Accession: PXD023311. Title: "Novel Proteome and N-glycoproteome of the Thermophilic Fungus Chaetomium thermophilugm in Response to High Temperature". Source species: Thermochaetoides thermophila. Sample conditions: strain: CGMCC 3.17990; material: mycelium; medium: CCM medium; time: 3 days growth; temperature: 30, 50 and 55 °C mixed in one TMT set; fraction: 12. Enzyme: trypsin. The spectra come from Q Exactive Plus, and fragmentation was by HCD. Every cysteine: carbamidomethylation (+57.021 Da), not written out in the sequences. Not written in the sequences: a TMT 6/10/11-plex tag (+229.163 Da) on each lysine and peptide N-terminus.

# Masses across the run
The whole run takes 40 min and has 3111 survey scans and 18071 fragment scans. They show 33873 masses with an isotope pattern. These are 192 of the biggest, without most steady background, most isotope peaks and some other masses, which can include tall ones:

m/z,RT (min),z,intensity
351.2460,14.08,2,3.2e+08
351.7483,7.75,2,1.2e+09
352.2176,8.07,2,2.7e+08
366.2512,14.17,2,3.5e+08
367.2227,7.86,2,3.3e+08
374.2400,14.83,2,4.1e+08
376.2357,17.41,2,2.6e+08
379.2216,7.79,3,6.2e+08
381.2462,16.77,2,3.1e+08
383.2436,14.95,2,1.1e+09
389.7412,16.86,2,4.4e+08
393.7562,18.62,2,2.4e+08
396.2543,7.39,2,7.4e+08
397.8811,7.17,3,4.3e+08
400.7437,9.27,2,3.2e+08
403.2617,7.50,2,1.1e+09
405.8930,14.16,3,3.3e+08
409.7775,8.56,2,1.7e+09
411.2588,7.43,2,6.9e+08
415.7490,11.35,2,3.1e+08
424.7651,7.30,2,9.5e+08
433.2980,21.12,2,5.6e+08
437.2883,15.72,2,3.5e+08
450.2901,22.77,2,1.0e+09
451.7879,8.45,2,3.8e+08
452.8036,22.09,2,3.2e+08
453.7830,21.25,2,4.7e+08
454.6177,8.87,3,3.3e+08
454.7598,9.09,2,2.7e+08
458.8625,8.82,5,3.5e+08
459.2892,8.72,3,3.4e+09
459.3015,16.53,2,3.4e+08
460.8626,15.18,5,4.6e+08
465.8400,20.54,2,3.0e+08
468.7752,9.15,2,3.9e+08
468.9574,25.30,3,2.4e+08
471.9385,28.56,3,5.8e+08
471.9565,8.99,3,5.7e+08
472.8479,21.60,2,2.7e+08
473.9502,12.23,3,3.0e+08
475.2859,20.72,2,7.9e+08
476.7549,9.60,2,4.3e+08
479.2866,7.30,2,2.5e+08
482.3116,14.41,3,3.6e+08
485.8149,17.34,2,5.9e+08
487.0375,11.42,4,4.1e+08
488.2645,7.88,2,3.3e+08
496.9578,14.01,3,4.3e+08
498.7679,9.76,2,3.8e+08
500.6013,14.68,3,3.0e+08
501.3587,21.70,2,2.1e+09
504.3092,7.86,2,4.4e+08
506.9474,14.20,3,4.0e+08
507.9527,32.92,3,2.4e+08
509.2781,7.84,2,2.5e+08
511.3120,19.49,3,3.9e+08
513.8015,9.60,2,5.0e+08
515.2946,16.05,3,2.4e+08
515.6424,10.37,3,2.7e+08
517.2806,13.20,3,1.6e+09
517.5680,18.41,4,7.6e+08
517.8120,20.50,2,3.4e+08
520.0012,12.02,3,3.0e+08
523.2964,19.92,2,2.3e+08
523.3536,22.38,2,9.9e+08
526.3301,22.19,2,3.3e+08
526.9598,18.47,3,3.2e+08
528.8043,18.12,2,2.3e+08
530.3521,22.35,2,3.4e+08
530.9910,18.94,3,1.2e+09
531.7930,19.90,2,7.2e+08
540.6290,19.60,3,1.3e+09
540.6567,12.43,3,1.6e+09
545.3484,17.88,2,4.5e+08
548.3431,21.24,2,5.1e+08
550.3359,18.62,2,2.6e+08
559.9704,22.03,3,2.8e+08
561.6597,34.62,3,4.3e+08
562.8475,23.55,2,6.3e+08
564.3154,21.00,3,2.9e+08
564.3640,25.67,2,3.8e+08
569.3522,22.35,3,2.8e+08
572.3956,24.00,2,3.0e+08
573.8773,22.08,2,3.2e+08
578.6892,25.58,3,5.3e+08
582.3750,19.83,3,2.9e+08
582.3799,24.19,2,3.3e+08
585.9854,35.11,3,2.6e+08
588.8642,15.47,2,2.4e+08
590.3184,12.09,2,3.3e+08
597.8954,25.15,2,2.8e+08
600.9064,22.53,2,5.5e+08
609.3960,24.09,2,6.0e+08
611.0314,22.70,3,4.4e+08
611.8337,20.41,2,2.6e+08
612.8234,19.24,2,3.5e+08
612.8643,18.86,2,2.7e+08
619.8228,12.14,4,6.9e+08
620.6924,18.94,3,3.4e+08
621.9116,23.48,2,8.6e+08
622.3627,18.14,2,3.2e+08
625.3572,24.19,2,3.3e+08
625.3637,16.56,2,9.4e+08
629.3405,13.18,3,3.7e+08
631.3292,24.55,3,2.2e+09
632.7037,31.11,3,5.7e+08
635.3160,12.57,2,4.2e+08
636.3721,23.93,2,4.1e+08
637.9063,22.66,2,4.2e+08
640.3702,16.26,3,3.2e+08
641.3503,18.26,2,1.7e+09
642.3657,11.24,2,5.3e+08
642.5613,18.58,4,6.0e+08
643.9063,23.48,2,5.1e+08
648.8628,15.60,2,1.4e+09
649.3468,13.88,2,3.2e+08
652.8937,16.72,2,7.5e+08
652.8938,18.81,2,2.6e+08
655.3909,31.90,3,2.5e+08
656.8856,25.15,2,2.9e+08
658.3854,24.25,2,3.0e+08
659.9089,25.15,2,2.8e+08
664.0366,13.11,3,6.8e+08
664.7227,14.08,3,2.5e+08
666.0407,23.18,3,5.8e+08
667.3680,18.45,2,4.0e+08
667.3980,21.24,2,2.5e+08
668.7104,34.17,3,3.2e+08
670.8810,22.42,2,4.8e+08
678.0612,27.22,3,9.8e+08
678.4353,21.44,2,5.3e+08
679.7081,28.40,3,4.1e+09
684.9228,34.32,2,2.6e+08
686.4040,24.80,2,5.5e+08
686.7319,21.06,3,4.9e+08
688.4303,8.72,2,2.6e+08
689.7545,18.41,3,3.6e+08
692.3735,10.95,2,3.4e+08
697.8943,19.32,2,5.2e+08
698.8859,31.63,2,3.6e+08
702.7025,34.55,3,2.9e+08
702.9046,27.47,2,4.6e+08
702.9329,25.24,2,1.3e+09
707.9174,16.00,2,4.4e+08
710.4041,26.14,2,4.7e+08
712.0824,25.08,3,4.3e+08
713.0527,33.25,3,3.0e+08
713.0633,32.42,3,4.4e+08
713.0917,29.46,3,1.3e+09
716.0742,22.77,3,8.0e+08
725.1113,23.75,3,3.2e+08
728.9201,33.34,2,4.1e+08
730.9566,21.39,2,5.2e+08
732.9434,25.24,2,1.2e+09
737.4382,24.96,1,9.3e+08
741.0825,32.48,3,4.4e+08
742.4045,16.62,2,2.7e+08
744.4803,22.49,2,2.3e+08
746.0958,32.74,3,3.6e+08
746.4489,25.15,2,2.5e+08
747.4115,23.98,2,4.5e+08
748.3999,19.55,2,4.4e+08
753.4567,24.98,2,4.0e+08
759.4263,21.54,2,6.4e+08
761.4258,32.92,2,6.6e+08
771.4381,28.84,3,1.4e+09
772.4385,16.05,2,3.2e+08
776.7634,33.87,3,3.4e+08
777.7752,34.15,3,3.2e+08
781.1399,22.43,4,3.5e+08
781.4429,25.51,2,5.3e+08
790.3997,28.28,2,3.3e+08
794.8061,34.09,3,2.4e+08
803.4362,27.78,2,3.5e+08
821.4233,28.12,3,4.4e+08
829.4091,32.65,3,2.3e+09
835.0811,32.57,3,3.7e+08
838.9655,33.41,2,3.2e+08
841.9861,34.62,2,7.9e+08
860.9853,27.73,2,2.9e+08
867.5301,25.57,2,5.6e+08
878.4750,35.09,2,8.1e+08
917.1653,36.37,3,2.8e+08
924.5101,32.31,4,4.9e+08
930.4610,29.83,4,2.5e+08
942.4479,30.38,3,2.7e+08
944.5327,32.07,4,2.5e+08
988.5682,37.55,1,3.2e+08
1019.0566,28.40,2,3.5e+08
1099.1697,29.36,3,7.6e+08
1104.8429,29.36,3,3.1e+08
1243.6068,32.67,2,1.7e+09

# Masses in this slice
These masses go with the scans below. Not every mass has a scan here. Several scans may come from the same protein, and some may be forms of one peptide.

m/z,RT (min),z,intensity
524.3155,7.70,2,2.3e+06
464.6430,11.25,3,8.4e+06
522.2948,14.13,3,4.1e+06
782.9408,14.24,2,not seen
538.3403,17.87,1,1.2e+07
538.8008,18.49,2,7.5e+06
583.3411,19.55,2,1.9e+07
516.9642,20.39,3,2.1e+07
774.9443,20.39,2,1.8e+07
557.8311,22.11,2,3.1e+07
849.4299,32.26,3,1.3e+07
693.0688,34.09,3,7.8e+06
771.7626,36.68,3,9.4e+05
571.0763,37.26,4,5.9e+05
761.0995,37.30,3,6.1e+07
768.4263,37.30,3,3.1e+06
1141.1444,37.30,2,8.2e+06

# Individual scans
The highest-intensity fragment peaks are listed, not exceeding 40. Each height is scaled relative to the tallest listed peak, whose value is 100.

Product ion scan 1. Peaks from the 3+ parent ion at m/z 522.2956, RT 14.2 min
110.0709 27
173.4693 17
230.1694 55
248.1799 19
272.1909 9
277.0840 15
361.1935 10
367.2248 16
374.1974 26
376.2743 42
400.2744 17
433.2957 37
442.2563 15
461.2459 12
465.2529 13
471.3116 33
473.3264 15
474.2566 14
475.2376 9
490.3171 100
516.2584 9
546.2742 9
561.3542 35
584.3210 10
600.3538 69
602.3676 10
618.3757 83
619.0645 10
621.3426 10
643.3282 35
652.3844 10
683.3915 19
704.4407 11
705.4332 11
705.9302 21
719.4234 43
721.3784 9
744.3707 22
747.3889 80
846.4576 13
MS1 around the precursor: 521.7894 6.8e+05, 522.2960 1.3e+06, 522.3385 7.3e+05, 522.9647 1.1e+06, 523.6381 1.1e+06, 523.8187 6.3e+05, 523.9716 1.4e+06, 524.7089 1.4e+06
Identified fragments:
- cleaved tag, 230.1694
- int. EM[+15.9949], 277.0840
- y1, 376.2743
- b2, 400.2744
- y2, 433.2957
- b3, 471.3116
- y8-H2O(2+), 474.2566
- y3, 490.3171
- y4, 561.3542
- b4, 600.3538
- y5, 618.3757
- b5-CH4SO, 683.3915
- y6, 719.4234
- b5, 747.3889
- b6, 846.4576
Proposed peptide: AVAEM[+15.9949]VTGAGGK (confidence 99%)

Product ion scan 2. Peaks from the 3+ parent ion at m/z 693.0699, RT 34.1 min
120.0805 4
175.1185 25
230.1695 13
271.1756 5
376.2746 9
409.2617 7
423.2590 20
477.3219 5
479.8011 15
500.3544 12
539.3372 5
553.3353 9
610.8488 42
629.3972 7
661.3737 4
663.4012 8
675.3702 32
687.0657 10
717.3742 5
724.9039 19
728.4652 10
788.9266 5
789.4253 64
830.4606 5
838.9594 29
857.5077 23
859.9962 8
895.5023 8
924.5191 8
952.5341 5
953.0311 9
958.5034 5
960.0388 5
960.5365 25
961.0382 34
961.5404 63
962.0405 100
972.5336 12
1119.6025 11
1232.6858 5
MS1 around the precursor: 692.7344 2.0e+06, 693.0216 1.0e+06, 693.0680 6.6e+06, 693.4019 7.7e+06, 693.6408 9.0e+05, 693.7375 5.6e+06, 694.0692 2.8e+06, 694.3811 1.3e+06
Identified fragments:
- F immonium, 120.0805
- y1, 175.1185
- cleaved tag, 230.1695
- y2-NH3, 271.1756
- b3(2+), 423.2590
- b4(2+), 479.8011
- y4, 500.3544
- b5(2+), 553.3353
- b6(2+), 610.8488
- y5, 629.3972
- b7(2+), 675.3702
- p-H2O(3+), 687.0657
- b8(2+), 724.9039
- y6, 728.4652
- b9(2+), 789.4253
- b10(2+), 838.9594
- y7, 857.5077
- y12(2+), 859.9962
- b11(2+), 895.5023
- y8, 972.5336
- y9, 1119.6025
- y10, 1232.6858
Proposed peptide: EKELFDEVEVLLR (confidence 99%)

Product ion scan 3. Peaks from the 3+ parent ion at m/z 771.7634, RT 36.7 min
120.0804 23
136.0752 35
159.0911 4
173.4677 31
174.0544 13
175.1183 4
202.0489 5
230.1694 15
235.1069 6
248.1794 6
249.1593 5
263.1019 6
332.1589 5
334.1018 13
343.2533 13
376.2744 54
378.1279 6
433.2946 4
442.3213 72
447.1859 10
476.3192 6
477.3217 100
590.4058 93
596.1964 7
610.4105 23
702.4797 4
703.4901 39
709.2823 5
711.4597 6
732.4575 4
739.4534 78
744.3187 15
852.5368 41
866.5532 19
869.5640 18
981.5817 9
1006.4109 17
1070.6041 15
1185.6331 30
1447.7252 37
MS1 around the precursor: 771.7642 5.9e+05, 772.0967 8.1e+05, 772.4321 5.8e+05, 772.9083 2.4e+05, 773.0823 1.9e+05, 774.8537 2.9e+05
Identified fragments:
- F immonium, 120.0804
- Y immonium, 136.0752
- W immonium, 159.0911
- cleaved tag, 230.1694
- int. DF-CO, 235.1069
- int. DF, 263.1019
- int. LW[+31.9898], 332.1589
- int. W[+31.9898]D, 334.1018
- b1, 343.2533
- y1, 376.2744
- int. DFD, 378.1279
- b2, 442.3213
- int. LW[+31.9898]D, 447.1859
- y2, 477.3217
- y3, 590.4058
- int. W[+31.9898]DFD, 596.1964
- b4, 610.4105
- y4, 703.4901
- a5, 711.4597
- b5, 739.4534
- int. PAELW[+31.9898]D, 744.3187
- b6, 852.5368
- y5, 866.5532
- y6, 981.5817
- b7, 1070.6041
- b8, 1185.6331
- b10, 1447.7252
Proposed peptide: LVPAELW[+31.9898]DFDYLITK (confidence 90%)

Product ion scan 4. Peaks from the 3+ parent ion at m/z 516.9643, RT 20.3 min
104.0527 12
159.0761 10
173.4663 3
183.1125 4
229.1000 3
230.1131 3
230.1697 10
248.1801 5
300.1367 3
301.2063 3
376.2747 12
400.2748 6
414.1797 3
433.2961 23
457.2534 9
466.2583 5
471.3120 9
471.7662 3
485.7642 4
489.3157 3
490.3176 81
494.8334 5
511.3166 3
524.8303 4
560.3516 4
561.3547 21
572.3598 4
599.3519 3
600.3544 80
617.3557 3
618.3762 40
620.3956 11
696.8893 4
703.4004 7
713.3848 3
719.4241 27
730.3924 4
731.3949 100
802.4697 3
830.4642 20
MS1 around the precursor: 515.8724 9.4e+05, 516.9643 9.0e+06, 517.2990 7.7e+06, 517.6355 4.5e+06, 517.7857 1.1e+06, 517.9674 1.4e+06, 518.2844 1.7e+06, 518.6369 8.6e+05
Against scan 1, the neutral mass is about 15.99 Da lighter. The peaks in common include scan 1's b3, b4, y1, y2, y3, y4, y5 and y6. Moved by the same mass: that scan's b5 to 731.3949, b6 to 830.4642.
Identified fragments:
- M immonium, 104.0527
- int. TG, 159.0761
- int. TGA, 230.1131
- cleaved tag, 230.1697
- b1, 301.2063
- y1, 376.2747
- b2, 400.2748
- y2, 433.2961
- b3, 471.3120
- y3, 490.3176
- y4, 561.3547
- a4, 572.3598
- b4, 600.3544
- y5, 618.3762
- a5, 703.4004
- b5-H2O, 713.3848
- y6, 719.4241
- b5, 731.3949
- a6, 802.4697
- b6, 830.4642
Proposed peptide: AVAEMVTGAGGK (confidence 99%)

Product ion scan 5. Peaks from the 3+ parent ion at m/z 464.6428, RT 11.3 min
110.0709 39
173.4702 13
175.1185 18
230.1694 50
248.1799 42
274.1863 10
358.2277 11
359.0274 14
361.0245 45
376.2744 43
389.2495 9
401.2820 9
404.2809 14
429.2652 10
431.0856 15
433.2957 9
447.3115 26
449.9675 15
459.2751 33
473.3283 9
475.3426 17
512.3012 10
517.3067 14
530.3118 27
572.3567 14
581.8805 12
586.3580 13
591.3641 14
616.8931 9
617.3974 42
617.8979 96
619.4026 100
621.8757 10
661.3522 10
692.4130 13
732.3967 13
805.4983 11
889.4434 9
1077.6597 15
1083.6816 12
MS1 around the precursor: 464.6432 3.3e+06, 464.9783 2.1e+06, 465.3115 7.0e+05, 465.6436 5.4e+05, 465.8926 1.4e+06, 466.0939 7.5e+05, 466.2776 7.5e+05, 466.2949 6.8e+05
Identified fragments:
- cleaved tag, 230.1694
- y1, 376.2744
- b3(2+), 401.2820
- y2, 433.2957
- y4, 591.3641
- y5, 692.4130
- y6, 805.4983
Proposed peptide: KLTGTGK (confidence 90%)
Probable co-eluting peptide: QATMSQQITR/3 at m/z 464.92, with y1 175.1185, y3 389.2495, b2 429.2652, y4 517.3067, b3 530.3118, b4 661.3522, y6 732.3967

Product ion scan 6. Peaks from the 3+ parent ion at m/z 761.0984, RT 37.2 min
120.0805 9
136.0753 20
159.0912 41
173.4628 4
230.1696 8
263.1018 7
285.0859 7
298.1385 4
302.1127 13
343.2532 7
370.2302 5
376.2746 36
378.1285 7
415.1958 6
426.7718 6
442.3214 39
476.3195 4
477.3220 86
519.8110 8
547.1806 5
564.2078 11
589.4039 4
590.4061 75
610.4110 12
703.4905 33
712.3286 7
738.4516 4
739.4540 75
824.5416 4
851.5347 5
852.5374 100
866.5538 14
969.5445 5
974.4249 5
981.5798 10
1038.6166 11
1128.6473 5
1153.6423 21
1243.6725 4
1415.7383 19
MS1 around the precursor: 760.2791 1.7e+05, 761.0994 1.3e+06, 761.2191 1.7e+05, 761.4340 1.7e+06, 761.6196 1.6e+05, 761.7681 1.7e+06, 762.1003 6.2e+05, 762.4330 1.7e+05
Relative to scan 3, this peptide measures about 32.00 Da lighter. The peaks in common include scan 3's b5, b6, y1, y2, y3, y4, y5 and y6. Moved by the same mass: scan 3's b7 to 1038.6166, b8 to 1153.6423, b10 to 1415.7383.
Identified fragments:
- F immonium, 120.0805
- Y immonium, 136.0753
- W immonium, 159.0912
- cleaved tag, 230.1696
- int. DF, 263.1018
- int. PAE, 298.1385
- int. WD, 302.1127
- b1, 343.2532
- y1, 376.2746
- int. DFD, 378.1285
- int. LWD, 415.1958
- b2, 442.3214
- y2, 477.3220
- int. WDFD, 564.2078
- y3, 590.4061
- b4, 610.4110
- y4, 703.4905
- int. PAELWD, 712.3286
- b5, 739.4540
- a6, 824.5416
- b6, 852.5374
- y5, 866.5538
- y6, 981.5798
- b7, 1038.6166
- y7, 1128.6473
- b8, 1153.6423
- y8, 1243.6725
- b10, 1415.7383
Proposed peptide: LVPAELWDFDYLITK (confidence 99%)

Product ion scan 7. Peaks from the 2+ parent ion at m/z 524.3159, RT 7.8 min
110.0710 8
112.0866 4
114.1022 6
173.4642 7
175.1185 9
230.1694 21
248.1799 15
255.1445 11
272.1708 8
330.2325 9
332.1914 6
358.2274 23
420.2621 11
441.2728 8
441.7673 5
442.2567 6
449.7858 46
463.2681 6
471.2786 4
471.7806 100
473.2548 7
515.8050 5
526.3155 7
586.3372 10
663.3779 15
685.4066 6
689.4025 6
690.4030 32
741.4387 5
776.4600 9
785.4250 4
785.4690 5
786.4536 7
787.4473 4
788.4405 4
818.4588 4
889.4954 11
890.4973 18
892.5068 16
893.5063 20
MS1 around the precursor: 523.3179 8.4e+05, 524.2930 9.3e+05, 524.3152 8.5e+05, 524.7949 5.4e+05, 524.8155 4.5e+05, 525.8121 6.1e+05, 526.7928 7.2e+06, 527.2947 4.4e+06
Identified fragments:
- H immonium, 110.0710
- R-NH3 immonium, 112.0866
- y1, 175.1185
- cleaved tag, 230.1694
- y2-NH3, 255.1445
- y2, 272.1708
- a1, 330.2325
- b4(2+), 332.1914
- b1, 358.2274
- p-NH3(2+), 515.8050
- b3, 526.3155
- b4, 663.3779
- y6, 690.4030
- b5, 776.4600
Proposed peptide: QPAHIPR (confidence 98%)

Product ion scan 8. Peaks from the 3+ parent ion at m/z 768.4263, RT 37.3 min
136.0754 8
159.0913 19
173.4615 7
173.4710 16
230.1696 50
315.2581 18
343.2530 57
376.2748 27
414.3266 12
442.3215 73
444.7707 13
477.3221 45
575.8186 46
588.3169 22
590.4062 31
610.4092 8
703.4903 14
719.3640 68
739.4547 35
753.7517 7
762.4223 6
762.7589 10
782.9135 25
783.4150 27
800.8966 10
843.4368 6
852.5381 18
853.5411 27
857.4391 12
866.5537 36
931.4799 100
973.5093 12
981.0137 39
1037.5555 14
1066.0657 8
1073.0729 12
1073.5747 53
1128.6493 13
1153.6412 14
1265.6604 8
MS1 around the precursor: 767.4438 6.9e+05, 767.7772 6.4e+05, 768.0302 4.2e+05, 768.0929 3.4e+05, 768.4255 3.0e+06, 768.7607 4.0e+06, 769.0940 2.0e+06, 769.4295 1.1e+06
Relative to scan 6, the neutral mass is about 21.98 Da heavier. Shared peaks include that scan's b5, b6, b8, y1, y2, y3, y4 and y5. Shifted by that mass: scan 6's y8 to 1265.6604.
Identified fragments:
- Y immonium, 136.0754
- W immonium, 159.0913
- cleaved tag, 230.1696
- a1, 315.2581
- b1, 343.2530
- y1, 376.2748
- a2, 414.3266
- b2, 442.3215
- y2, 477.3221
- y7(2+), 575.8186
- y3, 590.4062
- b4, 610.4092
- y4, 703.4903
- b5, 739.4547
- p-H2O(3+), 762.4223
- p-NH3(3+), 762.7589
- y10(2+), 782.9135
- y10(2+) M+1, 783.4150
- b6, 852.5381
- y5, 866.5537
- y13(2+), 931.4799
- y14(2+), 981.0137
- b8, 1153.6412
- y8, 1265.6604
Proposed peptide: LVPAELWDFDYLITK plus a sodium ion in place of a proton (+21.982 Da), site not determined (confidence 90%)

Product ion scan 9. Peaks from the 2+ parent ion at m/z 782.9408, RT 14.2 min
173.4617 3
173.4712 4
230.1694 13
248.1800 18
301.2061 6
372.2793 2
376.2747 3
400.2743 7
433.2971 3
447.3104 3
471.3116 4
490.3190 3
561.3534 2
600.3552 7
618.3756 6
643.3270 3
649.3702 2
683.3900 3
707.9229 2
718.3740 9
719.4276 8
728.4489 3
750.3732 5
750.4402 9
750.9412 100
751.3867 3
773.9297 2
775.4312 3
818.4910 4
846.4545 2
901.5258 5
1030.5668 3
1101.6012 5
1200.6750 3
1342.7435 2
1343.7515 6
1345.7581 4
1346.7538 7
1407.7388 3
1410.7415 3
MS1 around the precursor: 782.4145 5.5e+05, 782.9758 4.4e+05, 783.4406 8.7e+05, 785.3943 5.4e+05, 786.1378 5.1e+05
Same neutral mass as scan 1, at another charge and at about the same time. Recurring here: that scan's b4, b6, y1, y2, y3, y4, y5 and y6.
Identified fragments:
- cleaved tag, 230.1694
- b1, 301.2061
- a2, 372.2793
- y1, 376.2747
- b2, 400.2743
- y2, 433.2971
- b3, 471.3116
- y3, 490.3190
- y4, 561.3534
- b4, 600.3552
- y5, 618.3756
- b5-CH4SO, 683.3900
- y6, 719.4276
- p-CH4SO(2+), 750.9412
- p-H2O(2+), 773.9297
- y7, 818.4910
- b6, 846.4545
- y8-CH4SO, 901.5258
- y9-CH4SO, 1030.5668
- y10-CH4SO, 1101.6012
- y11-CH4SO, 1200.6750
Proposed peptide: AVAEM[+15.9949]VTGAGGK (confidence 99%)

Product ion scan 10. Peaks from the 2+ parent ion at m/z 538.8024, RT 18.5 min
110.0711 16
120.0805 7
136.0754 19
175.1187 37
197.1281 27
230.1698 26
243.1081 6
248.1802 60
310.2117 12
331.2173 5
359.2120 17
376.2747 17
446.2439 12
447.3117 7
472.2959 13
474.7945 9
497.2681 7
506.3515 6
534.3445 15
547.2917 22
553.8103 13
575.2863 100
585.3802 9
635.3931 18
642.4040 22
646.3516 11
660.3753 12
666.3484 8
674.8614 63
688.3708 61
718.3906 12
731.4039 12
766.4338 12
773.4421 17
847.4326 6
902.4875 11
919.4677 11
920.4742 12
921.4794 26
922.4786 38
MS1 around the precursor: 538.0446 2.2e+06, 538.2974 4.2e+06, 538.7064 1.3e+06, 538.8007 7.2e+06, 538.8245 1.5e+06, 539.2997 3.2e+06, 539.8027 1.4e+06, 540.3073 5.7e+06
Identified fragments:
- y1, 175.1187
- cleaved tag, 230.1698
- a1, 331.2173
- b1, 359.2120
- b2, 472.2959
- b3, 585.3802
- b4, 642.4040
- y6, 718.3906
- b5, 773.4421
- b6, 902.4875
Proposed peptide: ELIGMER (confidence 99%)

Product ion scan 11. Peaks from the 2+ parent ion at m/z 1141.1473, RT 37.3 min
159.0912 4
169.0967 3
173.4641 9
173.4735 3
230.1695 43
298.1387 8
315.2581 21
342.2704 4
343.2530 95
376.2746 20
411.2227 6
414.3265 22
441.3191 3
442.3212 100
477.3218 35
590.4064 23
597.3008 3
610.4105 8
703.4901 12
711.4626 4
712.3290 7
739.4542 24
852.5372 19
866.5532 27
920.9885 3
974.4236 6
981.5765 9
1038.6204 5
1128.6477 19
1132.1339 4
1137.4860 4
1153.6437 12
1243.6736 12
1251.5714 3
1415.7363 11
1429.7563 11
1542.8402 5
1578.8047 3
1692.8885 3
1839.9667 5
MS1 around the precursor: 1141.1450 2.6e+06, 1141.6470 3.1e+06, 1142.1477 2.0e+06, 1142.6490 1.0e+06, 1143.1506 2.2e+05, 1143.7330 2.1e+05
Same neutral mass as scan 6, in a different charge state and at about the same time. Recurring here: scan 6's y1, y2, y3, y4, y5, y6, y7 and y8.
Identified fragments:
- W immonium, 159.0912
- int. PA, 169.0967
- cleaved tag, 230.1695
- int. PAE, 298.1387
- a1, 315.2581
- b1, 343.2530
- y1, 376.2746
- int. PAEL, 411.2227
- a2, 414.3265
- b2, 442.3212
- y2, 477.3218
- y3, 590.4064
- int. PAELW, 597.3008
- b4, 610.4105
- y4, 703.4901
- a5, 711.4626
- int. PAELWD, 712.3290
- b5, 739.4542
- b6, 852.5372
- y5, 866.5532
- y6, 981.5765
- b7, 1038.6204
- y7, 1128.6477
- p-H2O(2+), 1132.1339
- b8, 1153.6437
- y8, 1243.6736
- b10, 1415.7363
- y9, 1429.7563
- y10, 1542.8402
- b11, 1578.8047
- y13, 1839.9667
Proposed peptide: LVPAELWDFDYLITK (confidence 99%)

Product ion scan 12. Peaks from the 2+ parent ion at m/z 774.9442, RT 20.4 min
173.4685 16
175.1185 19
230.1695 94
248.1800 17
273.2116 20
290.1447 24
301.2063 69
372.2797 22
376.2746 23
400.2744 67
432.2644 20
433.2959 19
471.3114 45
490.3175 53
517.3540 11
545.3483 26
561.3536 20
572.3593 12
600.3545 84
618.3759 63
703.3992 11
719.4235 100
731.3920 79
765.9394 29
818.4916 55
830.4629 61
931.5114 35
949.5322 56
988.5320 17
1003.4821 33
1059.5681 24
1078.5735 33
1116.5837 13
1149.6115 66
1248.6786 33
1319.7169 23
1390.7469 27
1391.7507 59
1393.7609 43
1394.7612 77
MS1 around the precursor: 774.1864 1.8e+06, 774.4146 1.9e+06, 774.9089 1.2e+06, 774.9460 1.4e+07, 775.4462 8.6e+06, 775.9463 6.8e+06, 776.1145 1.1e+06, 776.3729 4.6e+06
Same neutral mass as scan 4, in a different charge state and at about the same time. Recurring here: that scan's b5, b6, y1, y2, y3, y4, y5 and y6.
Identified fragments:
- cleaved tag, 230.1695
- a1, 273.2116
- b1, 301.2063
- a2, 372.2797
- y1, 376.2746
- b2, 400.2744
- y2, 433.2959
- b3, 471.3114
- y3, 490.3175
- y4, 561.3536
- a4, 572.3593
- b4, 600.3545
- y5, 618.3759
- a5, 703.3992
- y6, 719.4235
- b5, 731.3920
- p-H2O(2+), 765.9394
- y7, 818.4916
- b6, 830.4629
- b7, 931.5114
- y8, 949.5322
- b8, 988.5320
- b9, 1059.5681
- y9, 1078.5735
- b10, 1116.5837
- y10, 1149.6115
- y11, 1248.6786
Proposed peptide: AVAEMVTGAGGK (confidence 99%)

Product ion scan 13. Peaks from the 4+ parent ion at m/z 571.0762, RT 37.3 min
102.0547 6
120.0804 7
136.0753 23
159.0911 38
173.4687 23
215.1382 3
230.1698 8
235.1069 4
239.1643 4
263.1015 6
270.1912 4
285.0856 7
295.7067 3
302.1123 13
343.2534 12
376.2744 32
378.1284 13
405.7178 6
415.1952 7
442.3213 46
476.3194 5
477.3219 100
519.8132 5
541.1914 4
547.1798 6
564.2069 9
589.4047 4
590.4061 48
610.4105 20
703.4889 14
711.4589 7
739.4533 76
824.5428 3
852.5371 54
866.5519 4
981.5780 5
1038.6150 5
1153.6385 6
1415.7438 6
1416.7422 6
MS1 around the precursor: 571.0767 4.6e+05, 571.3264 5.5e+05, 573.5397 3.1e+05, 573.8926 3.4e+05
The same neutral mass as scan 6, at another charge and at about the same time. Recurring here: that scan's b8, b10, y1, y2, y3, y4, y5 and y6.
Identified fragments:
- E immonium, 102.0547
- F immonium, 120.0804
- Y immonium, 136.0753
- W immonium, 159.0911
- int. IT, 215.1382
- cleaved tag, 230.1698
- int. DF-CO, 235.1069
- y2(2+), 239.1643
- int. DF, 263.1015
- y3(2+), 295.7067
- int. WD, 302.1123
- b1, 343.2534
- y1, 376.2744
- int. DFD, 378.1284
- int. LWD, 415.1952
- b2, 442.3213
- y2, 477.3219
- int. DFDY, 541.1914
- int. WDFD, 564.2069
- y3, 590.4061
- b4, 610.4105
- y4, 703.4889
- a5, 711.4589
- b5, 739.4533
- a6, 824.5428
- b6, 852.5371
- y5, 866.5519
- y6, 981.5780
- b7, 1038.6150
- b8, 1153.6385
- b10, 1415.7438
- b10 M+1, 1416.7422
Proposed peptide: LVPAELWDFDYLITK (confidence 99%)

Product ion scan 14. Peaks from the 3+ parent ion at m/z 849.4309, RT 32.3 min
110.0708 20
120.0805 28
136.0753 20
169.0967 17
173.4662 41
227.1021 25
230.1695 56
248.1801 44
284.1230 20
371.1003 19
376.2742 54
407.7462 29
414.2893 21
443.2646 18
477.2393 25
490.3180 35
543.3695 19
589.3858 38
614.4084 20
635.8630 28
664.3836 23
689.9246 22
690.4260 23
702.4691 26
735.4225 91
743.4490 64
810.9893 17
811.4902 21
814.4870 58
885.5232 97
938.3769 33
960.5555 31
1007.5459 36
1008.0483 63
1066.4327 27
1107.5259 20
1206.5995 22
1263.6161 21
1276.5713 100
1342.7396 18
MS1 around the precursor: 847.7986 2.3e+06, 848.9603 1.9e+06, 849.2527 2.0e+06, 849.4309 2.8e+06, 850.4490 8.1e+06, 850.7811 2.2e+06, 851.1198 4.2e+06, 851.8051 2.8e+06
Identified fragments:
- cleaved tag, 230.1695
- y4, 477.2393
- b3, 543.3695
- b4, 614.4084
- b5, 743.4490
- b6, 814.4870
- b7, 885.5232
- y7, 938.3769
- y8, 1066.4327
- y10, 1276.5713
Proposed peptide: VTIAEAALSNAPLQCWDNSTR (confidence 90%)
Probable co-eluting peptide: SVTFAPDCVGPEVEEIVNK/3 at m/z 850.11, with y1 376.2742, y2 490.3180, y3 589.3858, b4 664.3836, y4 702.4691, b5 735.4225, y6 960.5555, b8 1107.5259, b9 1206.5995, b10 1263.6161, y10 1342.7396

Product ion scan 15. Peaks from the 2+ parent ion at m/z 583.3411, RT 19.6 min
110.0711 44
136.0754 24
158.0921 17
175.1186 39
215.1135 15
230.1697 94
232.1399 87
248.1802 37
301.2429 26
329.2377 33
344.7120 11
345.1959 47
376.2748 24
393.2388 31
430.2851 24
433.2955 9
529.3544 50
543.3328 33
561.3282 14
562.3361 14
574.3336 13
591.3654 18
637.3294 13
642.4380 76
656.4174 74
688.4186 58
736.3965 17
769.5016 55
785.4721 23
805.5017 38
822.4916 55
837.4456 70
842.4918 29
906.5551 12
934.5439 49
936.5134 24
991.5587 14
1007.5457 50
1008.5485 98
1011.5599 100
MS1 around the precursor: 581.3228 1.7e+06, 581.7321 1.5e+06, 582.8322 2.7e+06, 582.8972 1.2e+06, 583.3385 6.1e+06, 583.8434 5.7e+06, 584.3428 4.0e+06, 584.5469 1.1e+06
Identified fragments:
- Y immonium, 136.0754
- y1-NH3, 158.0921
- y1, 175.1186
- y2-NH3, 215.1135
- cleaved tag, 230.1697
- y2, 232.1399
- a1, 301.2429
- b1, 329.2377
- b2, 430.2851
- b3, 529.3544
- p-H2O(2+), 574.3336
- y5, 637.3294
- b4, 642.4380
- y6, 736.3965
- b5, 805.5017
- y7, 837.4456
- b6, 934.5439
- b7, 991.5587
Proposed peptide: VTVLYEGR (confidence 99%)

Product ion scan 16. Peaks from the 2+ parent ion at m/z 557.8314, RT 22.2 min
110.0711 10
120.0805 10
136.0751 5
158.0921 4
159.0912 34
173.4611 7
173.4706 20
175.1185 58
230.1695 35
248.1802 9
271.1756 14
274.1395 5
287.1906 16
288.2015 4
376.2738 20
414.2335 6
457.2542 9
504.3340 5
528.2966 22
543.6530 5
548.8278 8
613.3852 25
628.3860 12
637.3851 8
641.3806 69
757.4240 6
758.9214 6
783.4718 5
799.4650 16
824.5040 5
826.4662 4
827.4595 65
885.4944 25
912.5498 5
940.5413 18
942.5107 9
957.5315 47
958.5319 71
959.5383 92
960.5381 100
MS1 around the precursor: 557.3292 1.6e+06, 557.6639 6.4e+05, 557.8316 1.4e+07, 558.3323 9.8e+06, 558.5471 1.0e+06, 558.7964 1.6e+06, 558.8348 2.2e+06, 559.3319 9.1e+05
Identified fragments:
- y1-NH3, 158.0921
- W immonium, 159.0912
- y1, 175.1185
- cleaved tag, 230.1695
- y2-NH3, 271.1756
- b1, 287.1906
- y2, 288.2015
- y3-NH3, 457.2542
- b4, 528.2966
- p-H2O(2+), 548.8278
- a5, 613.3852
- b5, 641.3806
- a6, 799.4650
- b6, 827.4595
- a7, 912.5498
- b7, 940.5413
Proposed peptide: GPSGIWIR (confidence 99%)

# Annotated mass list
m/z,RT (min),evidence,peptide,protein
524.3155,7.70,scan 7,QPAHIPR,Putative ATP-binding cassette (ABC) transporter protein (G0S9N5)
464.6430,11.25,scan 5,KLTGTGK,Putative ATP-binding cassette (ABC) transporter protein (G0S9N5)
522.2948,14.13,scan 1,AVAEM[+15.9949]VTGAGGK,Putative ATP-binding cassette (ABC) transporter protein (G0S9N5)
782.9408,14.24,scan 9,AVAEM[+15.9949]VTGAGGK,Putative ATP-binding cassette (ABC) transporter protein (G0S9N5)
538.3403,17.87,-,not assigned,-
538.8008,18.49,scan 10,ELIGMER,SPX domain-containing protein (G0RY04)
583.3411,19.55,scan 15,VTVLYEGR,Putative ATP-binding cassette (ABC) transporter protein (G0S9N5)
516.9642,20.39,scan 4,AVAEMVTGAGGK,Putative ATP-binding cassette (ABC) transporter protein (G0S9N5)
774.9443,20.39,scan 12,AVAEMVTGAGGK,Putative ATP-binding cassette (ABC) transporter protein (G0S9N5)
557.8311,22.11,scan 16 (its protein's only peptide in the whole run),GPSGIWIR,Endonuclease/exonuclease/phosphatase domain-containing protein (G0SEN2) (rests on one peptide)
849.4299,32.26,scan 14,VTIAEAALSNAPLQCWDNSTR,Putative ATP-binding cassette (ABC) transporter protein (G0S9N5)
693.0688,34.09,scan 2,EKELFDEVEVLLR,SPX domain-containing protein (G0RY04)
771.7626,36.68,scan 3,LVPAELW[+31.9898]DFDYLITK,glutamate--tRNA ligase (G0S5P0)
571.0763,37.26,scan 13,LVPAELWDFDYLITK,glutamate--tRNA ligase (G0S5P0)
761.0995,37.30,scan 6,LVPAELWDFDYLITK,glutamate--tRNA ligase (G0S5P0)
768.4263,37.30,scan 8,LVPAELWDFDYLITK + a sodium ion in place of a proton (+21.982 Da) (site open),glutamate--tRNA ligase (G0S5P0)
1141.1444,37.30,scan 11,LVPAELWDFDYLITK,glutamate--tRNA ligase (G0S5P0)

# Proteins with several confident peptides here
- Scans 1, 4, 5, 7, 9, 12, 14 and 15: 5 peptides of Putative ATP-binding cassette (ABC) transporter protein (CTHT_0046530, G0S9N5, Chaetomium thermophilum). These scans cover residues 154-165, 204-210, 357-377, 420-427 and 1011-1017 of its 1552 residues.
- Scans 2 and 10: 2 peptides of SPX domain-containing protein (CTHT_0004940, G0RY04, Chaetomium thermophilum). These scans cover residues 191-203 and 407-413 of its 929 residues.